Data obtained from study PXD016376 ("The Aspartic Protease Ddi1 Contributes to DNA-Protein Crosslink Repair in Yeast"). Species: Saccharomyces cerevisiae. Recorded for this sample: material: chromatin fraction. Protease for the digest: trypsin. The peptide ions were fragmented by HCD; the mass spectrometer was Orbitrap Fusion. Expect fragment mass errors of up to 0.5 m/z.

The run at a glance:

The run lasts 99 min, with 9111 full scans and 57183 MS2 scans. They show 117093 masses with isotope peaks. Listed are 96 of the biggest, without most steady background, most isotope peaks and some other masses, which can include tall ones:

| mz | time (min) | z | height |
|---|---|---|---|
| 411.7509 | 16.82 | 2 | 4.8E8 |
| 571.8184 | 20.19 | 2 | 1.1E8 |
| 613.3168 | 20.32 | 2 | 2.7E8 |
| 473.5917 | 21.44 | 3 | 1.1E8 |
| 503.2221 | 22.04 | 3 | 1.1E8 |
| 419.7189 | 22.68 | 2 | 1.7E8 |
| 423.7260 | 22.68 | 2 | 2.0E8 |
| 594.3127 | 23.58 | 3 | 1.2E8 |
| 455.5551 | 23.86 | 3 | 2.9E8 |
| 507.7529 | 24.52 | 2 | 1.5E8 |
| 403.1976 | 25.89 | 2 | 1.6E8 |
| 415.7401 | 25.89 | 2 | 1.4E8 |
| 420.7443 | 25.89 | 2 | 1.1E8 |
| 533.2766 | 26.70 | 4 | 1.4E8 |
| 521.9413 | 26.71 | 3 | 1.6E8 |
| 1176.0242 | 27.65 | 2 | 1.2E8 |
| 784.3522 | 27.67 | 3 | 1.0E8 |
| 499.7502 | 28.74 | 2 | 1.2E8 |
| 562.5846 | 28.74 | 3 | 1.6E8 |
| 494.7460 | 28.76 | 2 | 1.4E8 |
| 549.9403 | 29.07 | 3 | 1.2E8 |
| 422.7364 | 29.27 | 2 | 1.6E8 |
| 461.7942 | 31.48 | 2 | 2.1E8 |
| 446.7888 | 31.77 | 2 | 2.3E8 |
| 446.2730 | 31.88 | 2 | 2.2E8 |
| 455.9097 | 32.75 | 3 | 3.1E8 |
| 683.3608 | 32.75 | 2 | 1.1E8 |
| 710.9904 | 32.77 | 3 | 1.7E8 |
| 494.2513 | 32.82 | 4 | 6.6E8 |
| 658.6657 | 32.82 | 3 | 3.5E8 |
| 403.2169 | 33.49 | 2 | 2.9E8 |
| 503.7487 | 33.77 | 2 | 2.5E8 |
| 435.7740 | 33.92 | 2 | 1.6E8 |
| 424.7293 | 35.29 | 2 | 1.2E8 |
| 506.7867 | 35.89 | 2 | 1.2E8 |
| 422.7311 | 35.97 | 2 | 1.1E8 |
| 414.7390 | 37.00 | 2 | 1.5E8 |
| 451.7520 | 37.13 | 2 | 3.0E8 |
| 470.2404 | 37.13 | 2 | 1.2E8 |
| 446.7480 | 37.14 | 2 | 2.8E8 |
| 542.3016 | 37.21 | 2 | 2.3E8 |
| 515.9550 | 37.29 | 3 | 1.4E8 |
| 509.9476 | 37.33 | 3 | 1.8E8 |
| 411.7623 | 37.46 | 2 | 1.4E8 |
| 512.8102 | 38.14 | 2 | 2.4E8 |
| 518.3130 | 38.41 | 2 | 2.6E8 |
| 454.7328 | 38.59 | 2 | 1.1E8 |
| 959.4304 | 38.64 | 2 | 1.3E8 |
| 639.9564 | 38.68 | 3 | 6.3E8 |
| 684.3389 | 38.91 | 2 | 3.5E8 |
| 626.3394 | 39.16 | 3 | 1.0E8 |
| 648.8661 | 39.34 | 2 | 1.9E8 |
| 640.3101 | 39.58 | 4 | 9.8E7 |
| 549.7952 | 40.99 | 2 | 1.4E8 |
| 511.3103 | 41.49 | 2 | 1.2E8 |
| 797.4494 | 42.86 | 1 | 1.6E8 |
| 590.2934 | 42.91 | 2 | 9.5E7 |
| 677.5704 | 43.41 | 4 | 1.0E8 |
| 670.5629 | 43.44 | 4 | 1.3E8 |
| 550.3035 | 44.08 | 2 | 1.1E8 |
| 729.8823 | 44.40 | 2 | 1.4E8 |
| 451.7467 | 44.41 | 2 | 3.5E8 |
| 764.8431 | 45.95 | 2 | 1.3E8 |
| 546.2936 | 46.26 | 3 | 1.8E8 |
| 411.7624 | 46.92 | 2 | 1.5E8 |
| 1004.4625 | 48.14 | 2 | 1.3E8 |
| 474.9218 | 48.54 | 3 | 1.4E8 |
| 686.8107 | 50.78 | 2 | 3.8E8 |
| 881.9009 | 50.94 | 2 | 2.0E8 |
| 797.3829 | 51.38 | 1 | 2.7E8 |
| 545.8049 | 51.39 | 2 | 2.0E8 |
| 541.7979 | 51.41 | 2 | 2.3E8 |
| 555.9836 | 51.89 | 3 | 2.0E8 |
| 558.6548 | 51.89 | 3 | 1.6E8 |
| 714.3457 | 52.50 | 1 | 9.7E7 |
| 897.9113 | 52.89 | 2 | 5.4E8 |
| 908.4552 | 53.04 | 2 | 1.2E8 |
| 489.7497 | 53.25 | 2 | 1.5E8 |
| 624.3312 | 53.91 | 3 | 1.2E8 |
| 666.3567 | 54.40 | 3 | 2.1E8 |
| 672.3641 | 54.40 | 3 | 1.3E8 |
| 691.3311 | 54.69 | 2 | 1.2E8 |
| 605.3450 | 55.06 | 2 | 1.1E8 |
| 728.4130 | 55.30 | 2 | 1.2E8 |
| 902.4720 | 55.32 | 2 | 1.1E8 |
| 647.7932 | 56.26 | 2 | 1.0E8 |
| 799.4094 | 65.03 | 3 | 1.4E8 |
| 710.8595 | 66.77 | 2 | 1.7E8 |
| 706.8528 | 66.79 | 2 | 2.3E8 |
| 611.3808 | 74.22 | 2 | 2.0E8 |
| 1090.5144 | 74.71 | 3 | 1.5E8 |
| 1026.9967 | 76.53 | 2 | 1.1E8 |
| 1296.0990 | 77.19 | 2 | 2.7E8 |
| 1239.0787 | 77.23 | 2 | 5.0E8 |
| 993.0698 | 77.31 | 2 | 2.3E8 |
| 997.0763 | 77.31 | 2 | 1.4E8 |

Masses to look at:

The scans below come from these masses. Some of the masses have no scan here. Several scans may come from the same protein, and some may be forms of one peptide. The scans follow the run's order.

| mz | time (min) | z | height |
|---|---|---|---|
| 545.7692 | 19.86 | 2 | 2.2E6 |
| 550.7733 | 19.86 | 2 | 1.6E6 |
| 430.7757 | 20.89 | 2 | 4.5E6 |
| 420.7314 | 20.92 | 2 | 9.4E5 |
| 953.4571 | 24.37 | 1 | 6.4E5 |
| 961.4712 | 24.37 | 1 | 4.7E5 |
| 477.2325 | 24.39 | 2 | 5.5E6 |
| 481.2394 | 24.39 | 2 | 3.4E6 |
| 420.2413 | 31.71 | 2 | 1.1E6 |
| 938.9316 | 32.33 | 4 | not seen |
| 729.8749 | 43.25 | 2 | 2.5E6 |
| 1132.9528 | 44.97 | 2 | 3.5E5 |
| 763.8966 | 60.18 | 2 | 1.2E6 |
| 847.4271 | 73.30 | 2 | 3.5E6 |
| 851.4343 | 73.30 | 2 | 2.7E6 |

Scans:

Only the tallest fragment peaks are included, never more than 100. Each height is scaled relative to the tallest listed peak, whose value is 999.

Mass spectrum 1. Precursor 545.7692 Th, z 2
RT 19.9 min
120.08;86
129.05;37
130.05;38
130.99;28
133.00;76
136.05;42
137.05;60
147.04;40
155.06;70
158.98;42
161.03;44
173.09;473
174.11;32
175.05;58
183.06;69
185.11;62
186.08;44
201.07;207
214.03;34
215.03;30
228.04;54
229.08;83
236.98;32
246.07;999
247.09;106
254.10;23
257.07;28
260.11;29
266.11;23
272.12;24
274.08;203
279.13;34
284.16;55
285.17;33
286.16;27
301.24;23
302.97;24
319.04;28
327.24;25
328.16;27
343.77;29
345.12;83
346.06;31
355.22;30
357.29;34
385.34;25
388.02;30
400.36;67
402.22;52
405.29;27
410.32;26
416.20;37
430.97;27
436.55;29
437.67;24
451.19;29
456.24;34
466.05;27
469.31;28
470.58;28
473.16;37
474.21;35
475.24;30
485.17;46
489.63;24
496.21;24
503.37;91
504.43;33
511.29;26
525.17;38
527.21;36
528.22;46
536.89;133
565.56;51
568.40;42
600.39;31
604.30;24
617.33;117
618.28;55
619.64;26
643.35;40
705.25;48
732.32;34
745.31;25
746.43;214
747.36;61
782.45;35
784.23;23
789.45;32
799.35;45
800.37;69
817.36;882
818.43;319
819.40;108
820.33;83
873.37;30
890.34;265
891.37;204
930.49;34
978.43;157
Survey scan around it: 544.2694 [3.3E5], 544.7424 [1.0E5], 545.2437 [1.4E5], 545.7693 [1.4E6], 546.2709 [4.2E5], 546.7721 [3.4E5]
Annotated peaks:
ion	m/z
y1	175.05
y3	402.22
y4	503.37
y5	617.33
y6	746.43
y7	817.36
y8	930.49
b3	345.12
b4-H2O	456.24
a1	133.00
a2	246.07
b2 or y2	274.08
parent-H2O++	536.89
y4 isotope	504.43
y5 isotope	618.28
y6 isotope	747.36
y7 isotope	818.43
Best match: C[Carbamidomethyl]IAENTQVR [99%]

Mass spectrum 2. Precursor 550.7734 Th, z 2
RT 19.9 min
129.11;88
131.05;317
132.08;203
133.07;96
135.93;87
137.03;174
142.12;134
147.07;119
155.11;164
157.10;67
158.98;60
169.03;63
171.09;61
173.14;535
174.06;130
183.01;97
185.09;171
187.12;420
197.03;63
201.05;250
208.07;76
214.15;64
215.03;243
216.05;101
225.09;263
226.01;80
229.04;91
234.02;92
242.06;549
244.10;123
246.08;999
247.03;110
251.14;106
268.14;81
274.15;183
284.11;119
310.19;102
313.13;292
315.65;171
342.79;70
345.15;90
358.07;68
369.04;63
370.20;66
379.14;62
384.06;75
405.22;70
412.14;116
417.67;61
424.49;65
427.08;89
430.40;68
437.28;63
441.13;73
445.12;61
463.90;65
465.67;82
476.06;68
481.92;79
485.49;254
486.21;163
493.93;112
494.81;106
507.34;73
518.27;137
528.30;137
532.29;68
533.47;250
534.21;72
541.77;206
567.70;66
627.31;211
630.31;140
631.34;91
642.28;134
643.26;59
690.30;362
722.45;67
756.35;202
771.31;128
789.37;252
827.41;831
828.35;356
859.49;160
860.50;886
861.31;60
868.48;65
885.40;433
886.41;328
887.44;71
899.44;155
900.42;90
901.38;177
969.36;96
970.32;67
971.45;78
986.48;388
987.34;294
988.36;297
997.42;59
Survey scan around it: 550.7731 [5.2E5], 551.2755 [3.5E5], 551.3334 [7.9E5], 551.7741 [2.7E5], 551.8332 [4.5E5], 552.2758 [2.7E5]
Relative to scan 1, the neutral mass is about 10.01 Da heavier. The peaks in common include scan 1's b3. Shifted by that mass: that scan's y1 to 185.09, y3 to 412.14, y5 to 627.31, y6 to 756.35, y7 to 827.41.
Annotated peaks:
ion	m/z
y1	185.09
y2	284.11
y3	412.14
y5	627.31
y6	756.35
y7	827.41
b2	274.15
b3	345.15
b8-NH3	899.44
a2	246.08
parent-H2O++	541.77
y7 isotope	828.35
b8-NH3 isotope	900.42
Best match: C[Carbamidomethyl]IAENTQVR[Label:13C(6)15N(4)] [95%]

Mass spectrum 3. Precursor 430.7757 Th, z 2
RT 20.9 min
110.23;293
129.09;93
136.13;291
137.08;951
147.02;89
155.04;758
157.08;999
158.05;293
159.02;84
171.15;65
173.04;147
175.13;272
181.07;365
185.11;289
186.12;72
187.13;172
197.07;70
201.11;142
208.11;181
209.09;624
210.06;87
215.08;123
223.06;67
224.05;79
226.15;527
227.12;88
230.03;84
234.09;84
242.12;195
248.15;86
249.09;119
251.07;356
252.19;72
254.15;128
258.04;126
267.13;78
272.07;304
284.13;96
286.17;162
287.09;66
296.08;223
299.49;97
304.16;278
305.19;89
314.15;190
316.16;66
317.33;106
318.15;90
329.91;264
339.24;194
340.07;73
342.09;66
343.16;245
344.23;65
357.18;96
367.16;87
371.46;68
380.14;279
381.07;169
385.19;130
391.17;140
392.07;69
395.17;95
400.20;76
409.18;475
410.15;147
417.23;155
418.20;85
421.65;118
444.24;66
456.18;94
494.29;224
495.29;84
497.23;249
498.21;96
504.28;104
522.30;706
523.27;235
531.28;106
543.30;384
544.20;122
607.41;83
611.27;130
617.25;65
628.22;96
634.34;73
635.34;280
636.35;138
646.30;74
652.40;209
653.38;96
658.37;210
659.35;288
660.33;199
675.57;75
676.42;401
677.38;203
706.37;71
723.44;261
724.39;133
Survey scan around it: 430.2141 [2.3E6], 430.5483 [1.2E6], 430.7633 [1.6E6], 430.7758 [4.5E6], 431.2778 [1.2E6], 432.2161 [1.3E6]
Annotated peaks:
ion	m/z
y1	155.04
y2	226.15
y3	339.24
y6	652.40
y7	723.44
b2	209.09
b3	296.08
b4	409.18
b5	522.30
b6	635.34
b7	706.37
y1-H2O	137.08
y2-H2O	208.11
y6-H2O	634.34
b4-H2O	391.17
b5-H2O	504.28
b6-H2O	617.25
a2	181.07
parent-H2O++	421.65
b4 isotope	410.15
b5 isotope	523.27
b6 isotope	636.35
y6 isotope	653.38
y7 isotope	724.39
Best match: HASLILAK[Label:13C(6)15N(2)] [99%]

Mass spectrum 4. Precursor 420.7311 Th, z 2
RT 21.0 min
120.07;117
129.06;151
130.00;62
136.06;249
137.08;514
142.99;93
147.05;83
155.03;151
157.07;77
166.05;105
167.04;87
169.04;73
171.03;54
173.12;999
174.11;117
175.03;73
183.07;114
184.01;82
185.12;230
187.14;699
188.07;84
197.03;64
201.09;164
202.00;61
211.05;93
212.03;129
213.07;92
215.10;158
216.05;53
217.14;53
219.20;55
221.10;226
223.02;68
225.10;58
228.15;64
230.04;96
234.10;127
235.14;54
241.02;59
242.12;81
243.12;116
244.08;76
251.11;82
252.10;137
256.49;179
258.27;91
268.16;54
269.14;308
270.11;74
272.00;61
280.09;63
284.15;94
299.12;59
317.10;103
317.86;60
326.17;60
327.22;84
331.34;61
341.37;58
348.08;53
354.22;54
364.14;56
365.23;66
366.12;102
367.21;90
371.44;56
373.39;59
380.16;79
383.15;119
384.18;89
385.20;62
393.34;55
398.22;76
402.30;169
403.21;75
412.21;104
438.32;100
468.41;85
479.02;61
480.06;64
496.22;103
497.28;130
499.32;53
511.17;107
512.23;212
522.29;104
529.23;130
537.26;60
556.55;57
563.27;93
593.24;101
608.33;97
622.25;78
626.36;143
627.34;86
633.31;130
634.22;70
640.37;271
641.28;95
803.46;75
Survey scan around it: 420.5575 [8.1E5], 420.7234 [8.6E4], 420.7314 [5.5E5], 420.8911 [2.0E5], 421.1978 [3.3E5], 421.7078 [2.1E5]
Annotated peaks:
ion	m/z
y1	155.03
y2	269.14
y3	384.18
y4	497.28
y5	626.36
b2	215.10
y1-H2O	137.08
y2-H2O	251.11
y2-NH3	252.10
y3-H2O	366.12
y5-H2O	608.33
b2-H2O	197.03
b3-H2O	326.17
a2	187.14
Best match: TIEIDNK[Label:13C(6)15N(2)] [99%]

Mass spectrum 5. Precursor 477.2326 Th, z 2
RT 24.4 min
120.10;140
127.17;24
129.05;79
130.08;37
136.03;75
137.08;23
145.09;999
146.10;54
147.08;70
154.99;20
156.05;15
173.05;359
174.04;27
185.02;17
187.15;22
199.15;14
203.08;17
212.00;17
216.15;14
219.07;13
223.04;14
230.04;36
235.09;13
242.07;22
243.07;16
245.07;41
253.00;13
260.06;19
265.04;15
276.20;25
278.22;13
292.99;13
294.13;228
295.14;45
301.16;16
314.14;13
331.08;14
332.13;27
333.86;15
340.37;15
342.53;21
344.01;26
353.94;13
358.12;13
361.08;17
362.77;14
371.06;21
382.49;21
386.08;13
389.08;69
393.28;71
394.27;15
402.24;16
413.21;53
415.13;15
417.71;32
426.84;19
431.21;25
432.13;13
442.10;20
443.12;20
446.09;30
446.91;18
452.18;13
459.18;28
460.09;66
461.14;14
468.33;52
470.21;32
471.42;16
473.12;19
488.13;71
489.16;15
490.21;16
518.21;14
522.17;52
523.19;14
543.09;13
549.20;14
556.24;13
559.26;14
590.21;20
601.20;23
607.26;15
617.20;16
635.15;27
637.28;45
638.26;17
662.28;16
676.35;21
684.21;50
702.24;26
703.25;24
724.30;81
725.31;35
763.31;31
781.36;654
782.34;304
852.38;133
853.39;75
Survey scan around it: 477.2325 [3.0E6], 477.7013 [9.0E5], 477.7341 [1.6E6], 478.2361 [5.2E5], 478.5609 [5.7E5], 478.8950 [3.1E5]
Annotated peaks:
ion	m/z
y1	147.08
y2	294.13
y3	393.28
y4	522.17
y5	637.28
y6	724.30
y7	781.36
y8	852.38
b2	173.05
b3	230.04
y1-H2O	129.05
y2-H2O	276.20
y7-H2O	763.31
a2	145.09
imm. F	120.10
y3 isotope	394.27
y4 isotope	523.19
y5 isotope	638.26
y6 isotope	725.31
y7 isotope	782.34
y8 isotope	853.39
Best match: TAGSDEVFK [99%]

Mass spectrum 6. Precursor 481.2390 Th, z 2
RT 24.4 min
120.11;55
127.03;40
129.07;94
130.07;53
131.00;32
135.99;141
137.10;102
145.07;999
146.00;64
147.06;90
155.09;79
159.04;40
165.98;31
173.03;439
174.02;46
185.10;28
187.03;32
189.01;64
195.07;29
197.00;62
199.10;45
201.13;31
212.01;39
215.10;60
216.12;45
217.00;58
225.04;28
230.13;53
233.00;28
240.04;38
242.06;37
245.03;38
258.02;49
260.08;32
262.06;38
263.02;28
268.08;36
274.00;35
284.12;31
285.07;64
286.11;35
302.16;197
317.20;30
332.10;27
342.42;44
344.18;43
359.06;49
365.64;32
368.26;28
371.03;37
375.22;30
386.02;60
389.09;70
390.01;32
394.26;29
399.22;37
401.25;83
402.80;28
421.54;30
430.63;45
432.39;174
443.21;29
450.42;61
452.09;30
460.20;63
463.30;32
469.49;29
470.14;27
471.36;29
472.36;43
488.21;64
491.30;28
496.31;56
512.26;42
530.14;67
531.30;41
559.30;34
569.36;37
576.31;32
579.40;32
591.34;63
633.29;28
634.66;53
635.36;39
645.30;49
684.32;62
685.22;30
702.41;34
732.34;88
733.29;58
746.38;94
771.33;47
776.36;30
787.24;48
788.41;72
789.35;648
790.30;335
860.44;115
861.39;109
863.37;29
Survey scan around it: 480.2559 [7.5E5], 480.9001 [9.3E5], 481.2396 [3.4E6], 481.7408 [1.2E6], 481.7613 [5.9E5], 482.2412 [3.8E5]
Relative to scan 5, the neutral mass is about 8.01 Da heavier. Shared peaks include that scan's b2 and b3. Moved by the same mass: scan 5's y2 to 302.16, y3 to 401.25, y5 to 645.30, y6 to 732.34, y7 to 789.35.
Annotated peaks:
ion	m/z
y2	302.16
y3	401.25
y5	645.30
y6	732.34
y7	789.35
y8	860.44
b2	173.03
b3	230.13
b4	317.20
y2-H2O	284.12
y4-H2O	512.26
y7-H2O	771.33
a2	145.07
imm. F	120.11
y7 isotope	790.30
Best match: TAGSDEVFK[Label:13C(6)15N(2)] [99%]

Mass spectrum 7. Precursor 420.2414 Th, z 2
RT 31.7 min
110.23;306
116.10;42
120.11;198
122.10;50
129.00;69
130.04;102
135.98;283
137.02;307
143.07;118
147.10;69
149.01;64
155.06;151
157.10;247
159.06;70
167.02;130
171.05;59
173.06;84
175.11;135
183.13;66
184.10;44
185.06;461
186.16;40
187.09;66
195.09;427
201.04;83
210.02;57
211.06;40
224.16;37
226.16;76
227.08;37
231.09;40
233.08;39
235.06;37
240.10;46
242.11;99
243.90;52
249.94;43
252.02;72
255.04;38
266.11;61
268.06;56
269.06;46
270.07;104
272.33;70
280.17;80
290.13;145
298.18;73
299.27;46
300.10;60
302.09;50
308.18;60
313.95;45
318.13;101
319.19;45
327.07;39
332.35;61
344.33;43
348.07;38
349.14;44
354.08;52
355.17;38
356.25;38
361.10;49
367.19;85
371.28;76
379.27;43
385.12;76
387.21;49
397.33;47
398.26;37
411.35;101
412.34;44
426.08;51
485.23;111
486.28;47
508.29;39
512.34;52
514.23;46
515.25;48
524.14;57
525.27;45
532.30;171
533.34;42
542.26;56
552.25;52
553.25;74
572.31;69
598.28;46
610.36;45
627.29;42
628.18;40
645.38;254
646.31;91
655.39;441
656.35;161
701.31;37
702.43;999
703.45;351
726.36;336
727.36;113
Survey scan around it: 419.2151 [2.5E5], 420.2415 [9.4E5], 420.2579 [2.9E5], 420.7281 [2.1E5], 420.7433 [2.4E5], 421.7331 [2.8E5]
Annotated peaks:
ion	m/z
y1	185.06
y2	298.18
y4	532.30
y5	645.38
y6	702.43
b2	195.09
b3	308.18
b5	542.26
b6	655.39
y3-H2O	367.19
y4-NH3	515.25
b3-H2O	290.13
a2 or y1-H2O	167.02
a3 or y2-H2O	280.17
parent-H2O++	411.35
imm. F	120.11
y4 isotope	533.34
y5 isotope	646.31
b6 isotope	656.35
y6 isotope	703.45
Best match: HGLFSIR[Label:13C(6)15N(4)] [99%]

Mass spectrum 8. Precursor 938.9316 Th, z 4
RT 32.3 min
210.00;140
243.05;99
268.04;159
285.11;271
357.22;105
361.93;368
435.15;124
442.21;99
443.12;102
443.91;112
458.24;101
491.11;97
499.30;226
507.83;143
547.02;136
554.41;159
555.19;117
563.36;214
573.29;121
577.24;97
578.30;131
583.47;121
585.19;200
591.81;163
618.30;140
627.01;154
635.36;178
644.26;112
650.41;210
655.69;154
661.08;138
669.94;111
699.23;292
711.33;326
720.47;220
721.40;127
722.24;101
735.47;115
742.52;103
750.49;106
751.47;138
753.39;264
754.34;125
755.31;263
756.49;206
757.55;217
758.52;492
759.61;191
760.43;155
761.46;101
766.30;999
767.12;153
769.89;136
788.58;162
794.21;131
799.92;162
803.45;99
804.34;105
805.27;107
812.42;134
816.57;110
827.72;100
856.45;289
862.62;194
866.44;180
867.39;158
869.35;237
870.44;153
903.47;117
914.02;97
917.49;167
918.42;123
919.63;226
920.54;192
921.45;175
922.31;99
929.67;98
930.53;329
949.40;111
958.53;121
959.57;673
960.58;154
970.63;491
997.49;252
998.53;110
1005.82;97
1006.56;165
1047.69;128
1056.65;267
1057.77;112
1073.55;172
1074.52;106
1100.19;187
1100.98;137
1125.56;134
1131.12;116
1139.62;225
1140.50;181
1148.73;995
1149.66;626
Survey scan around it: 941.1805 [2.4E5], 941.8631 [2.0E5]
Annotated peaks:
ion	m/z
y6	711.33
y7	812.42
y8	949.40
y19++	970.63
y21++	1056.65
y22++	1100.19
y23++	1148.73
y23+++	766.30
b2	285.11
b5	585.19
b7	755.31
b8	869.35
b8++	435.15
b9++	499.30
b10	1125.56
b10++	563.36
b11++	591.81
b12++	635.36
b8 isotope	870.44
Best match: FHNADGLNQQGSSTPSTATDANAASTASTHTNTTTFK [99%]

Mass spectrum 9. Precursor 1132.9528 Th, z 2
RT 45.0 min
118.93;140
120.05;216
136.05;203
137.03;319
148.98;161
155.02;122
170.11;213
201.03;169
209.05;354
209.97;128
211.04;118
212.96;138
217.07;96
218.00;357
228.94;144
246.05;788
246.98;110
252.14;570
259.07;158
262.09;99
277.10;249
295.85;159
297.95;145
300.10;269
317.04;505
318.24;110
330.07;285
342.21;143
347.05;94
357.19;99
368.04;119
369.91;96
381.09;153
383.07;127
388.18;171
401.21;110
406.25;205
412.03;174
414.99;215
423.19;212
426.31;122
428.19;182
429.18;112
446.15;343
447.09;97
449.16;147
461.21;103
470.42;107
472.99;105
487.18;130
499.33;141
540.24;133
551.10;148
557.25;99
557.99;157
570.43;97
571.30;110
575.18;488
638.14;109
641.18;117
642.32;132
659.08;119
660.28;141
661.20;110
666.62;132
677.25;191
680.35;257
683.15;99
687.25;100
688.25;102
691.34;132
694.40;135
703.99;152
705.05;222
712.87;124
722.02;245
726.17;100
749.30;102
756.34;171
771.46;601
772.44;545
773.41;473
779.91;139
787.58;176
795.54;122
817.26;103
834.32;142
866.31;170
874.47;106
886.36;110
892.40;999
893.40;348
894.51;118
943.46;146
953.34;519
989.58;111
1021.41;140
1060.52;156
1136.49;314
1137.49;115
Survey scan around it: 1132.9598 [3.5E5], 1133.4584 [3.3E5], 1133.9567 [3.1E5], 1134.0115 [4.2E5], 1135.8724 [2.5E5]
Annotated peaks:
ion	m/z
y1	155.02
y2	252.14
y4	423.19
y6	680.35
y8	892.40
y9	1021.41
y10	1136.49
b2	246.05
b3	317.04
b4	446.15
b5	575.18
y1-H2O	137.03
b2-NH3	228.94
b3-NH3	300.10
b4-H2O	428.19
b5-H2O	557.25
b7-NH3	834.32
a2	218.00
imm. F	120.05
imm. Y	136.05
b4 isotope	447.09
y8 isotope	893.40
y10 isotope	1137.49
Best match: NMAEEFEYDDEPDEQGNPK[Label:13C(6)15N(2)] [99%]

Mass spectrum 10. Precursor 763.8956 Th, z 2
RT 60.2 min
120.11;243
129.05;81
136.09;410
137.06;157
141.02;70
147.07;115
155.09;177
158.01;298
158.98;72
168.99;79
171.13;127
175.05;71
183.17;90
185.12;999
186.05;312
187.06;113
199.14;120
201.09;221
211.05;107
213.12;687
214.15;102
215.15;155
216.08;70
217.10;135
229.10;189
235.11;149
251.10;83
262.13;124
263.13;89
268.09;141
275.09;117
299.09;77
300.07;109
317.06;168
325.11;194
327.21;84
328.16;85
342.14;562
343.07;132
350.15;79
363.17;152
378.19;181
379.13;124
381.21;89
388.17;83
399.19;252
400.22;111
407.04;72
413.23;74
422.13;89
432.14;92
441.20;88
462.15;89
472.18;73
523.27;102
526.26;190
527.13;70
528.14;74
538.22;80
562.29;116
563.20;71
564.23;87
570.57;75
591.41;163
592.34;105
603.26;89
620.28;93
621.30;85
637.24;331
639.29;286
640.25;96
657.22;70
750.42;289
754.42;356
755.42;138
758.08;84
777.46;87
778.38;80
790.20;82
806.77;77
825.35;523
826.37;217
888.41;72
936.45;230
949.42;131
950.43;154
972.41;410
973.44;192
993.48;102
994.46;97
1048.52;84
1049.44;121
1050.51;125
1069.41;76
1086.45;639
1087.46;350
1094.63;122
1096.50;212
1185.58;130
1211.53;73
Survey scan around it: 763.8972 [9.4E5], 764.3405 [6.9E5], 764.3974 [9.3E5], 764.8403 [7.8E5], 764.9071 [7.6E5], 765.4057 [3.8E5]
Annotated peaks:
ion	m/z
y1	175.05
y2	262.13
y3	363.17
y4	526.26
y5	639.29
y6	754.42
y7	825.35
y8	972.41
y9	1086.45
y10	1185.58
b2	213.12
b3	342.14
b4	441.20
b8	888.41
y1-NH3	158.01
y9-NH3	1069.41
b5-NH3	538.22
a2	185.12
imm. F	120.11
imm. Y	136.09
y4 isotope	527.13
y5 isotope	640.25
y6 isotope	755.42
y7 isotope	826.37
y8 isotope	973.44
y9 isotope	1087.46
Best match: LVEVNFADLYTSR [99%]

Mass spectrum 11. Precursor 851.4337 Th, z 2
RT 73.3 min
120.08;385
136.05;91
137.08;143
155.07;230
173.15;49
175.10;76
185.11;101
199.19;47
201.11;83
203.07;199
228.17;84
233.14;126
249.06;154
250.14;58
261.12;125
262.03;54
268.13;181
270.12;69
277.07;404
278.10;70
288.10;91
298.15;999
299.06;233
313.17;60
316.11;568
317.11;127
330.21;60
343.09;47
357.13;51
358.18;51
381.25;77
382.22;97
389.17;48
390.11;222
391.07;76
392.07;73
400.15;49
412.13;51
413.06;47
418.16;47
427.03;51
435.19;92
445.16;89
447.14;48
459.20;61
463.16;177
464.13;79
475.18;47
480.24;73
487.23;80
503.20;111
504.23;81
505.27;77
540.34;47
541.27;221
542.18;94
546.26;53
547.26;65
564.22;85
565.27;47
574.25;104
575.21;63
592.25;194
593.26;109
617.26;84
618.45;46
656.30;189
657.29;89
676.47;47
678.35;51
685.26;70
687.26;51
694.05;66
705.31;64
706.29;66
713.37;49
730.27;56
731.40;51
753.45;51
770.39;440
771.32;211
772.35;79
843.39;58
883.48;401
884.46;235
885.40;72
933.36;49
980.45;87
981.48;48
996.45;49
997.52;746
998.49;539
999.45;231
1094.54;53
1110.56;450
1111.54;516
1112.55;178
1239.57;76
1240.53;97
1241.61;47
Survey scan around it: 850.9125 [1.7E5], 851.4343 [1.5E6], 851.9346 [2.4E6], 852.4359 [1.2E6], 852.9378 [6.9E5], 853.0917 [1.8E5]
Annotated peaks:
ion	m/z
y1	155.07
y2	268.13
y3	381.25
y4	541.27
y5	656.30
y6	770.39
y7	883.48
y8	997.52
y9	1110.56
y10	1239.57
b2	203.07
b3	316.11
b4	463.16
b5	592.25
b6	705.31
y1-H2O	137.08
y8-NH3	980.45
b2-H2O	185.11
b3-H2O	298.15
b4-H2O	445.16
b5-H2O	574.25
b6-H2O	687.26
a2	175.10
a3	288.10
a4	435.19
a5	564.22
imm. F	120.08
y4 isotope	542.18
y5 isotope	657.29
y6 isotope	771.32
y7 isotope	884.46
y8-NH3 isotope	981.48
y8 isotope	998.49
Best match: DSLFELNLNDC[Carbamidomethyl]LLK[Label:13C(6)15N(2)] [99%]

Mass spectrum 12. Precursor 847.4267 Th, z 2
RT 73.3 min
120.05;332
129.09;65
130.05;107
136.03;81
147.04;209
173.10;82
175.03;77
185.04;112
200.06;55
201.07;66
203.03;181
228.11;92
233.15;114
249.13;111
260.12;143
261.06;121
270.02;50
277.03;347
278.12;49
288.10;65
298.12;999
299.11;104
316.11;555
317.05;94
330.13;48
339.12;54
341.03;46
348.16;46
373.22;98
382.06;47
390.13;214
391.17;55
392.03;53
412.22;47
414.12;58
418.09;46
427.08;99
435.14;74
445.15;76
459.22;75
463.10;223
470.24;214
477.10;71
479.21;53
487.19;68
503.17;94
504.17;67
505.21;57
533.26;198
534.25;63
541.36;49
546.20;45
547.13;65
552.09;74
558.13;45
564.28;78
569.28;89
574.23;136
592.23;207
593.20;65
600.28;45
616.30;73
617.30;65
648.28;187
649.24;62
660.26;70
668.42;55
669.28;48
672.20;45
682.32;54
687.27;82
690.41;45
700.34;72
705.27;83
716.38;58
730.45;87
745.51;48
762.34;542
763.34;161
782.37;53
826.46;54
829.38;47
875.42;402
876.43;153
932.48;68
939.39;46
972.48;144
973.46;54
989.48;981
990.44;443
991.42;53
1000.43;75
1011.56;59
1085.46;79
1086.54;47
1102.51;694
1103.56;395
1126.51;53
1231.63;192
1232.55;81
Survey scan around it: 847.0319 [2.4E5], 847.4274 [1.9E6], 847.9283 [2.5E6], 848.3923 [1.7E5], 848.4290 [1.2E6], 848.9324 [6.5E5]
Relative to scan 11, the neutral mass is about 8.01 Da lighter. Shared peaks include scan 11's b2, b3, b4, b5 and b6. Shifted by that mass: that scan's y1 to 147.04, y2 to 260.12, y3 to 373.22, y4 to 533.26, y5 to 648.28.
Annotated peaks:
ion	m/z
y1	147.04
y2	260.12
y3	373.22
y4	533.26
y5	648.28
y6	762.34
y7	875.42
y8	989.48
y9	1102.51
y10	1231.63
y10++	616.30
b2	203.03
b3	316.11
b4	463.10
b5	592.23
b6	705.27
b8	932.48
y1-H2O	129.09
y1-NH3	130.05
y8-NH3	972.48
y9-NH3	1085.46
b2-H2O	185.04
b3-H2O	298.12
b4-H2O	445.15
b5-H2O	574.23
b6-H2O	687.27
a2	175.03
a3	288.10
a4	435.14
a5	564.28
imm. F	120.05
y4 isotope	534.25
b5 isotope	593.20
y5 isotope	649.24
y6 isotope	763.34
y7 isotope	876.43
y8-NH3 isotope	973.46
y8 isotope	990.44
y9-NH3 isotope	1086.54
y9 isotope	1103.56
y10 isotope	1232.55
Best match: DSLFELNLNDC[Carbamidomethyl]LLK [99%]

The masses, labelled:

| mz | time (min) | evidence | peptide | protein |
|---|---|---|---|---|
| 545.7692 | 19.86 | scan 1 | C[Carbamidomethyl]IAENTQVR | RNA1 |
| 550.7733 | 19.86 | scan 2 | C[Carbamidomethyl]IAENTQVR[Label:13C(6)15N(4)] | RNA1 |
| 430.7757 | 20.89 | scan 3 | HASLILAK[Label:13C(6)15N(2)] | RNA1 |
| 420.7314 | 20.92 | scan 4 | TIEIDNK[Label:13C(6)15N(2)] | RSR1 |
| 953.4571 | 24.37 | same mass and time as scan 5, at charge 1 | TAGSDEVFK | RNA1 |
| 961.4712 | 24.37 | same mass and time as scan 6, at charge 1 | TAGSDEVFK[Label:13C(6)15N(2)] | RNA1 |
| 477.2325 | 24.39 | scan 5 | TAGSDEVFK | RNA1 |
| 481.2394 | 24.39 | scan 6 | TAGSDEVFK[Label:13C(6)15N(2)] | RNA1 |
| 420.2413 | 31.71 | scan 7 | HGLFSIR[Label:13C(6)15N(4)] | DMA1 (or a close relative) |
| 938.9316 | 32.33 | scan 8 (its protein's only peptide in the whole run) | FHNADGLNQQGSSTPSTATDANAASTASTHTNTTTFK | IES3 (rests on one peptide) |
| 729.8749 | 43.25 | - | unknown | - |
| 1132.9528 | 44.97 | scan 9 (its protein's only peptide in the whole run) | NMAEEFEYDDEPDEQGNPK[Label:13C(6)15N(2)] | CYT1 (rests on one peptide) |
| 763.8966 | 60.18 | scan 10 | LVEVNFADLYTSR | RNA1 |
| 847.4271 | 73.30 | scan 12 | DSLFELNLNDC[Carbamidomethyl]LLK | RNA1 |
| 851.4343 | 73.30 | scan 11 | DSLFELNLNDC[Carbamidomethyl]LLK[Label:13C(6)15N(2)] | RNA1 |

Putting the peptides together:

- Scans 1, 2, 3, 5, 6, 10, 11 and 12: 5 peptides of Ran GTPase-activating protein 1 (RNA1, P11745). These scans cover residues 65-73, 76-88, 246-253 and 260-282 of its 407 residues.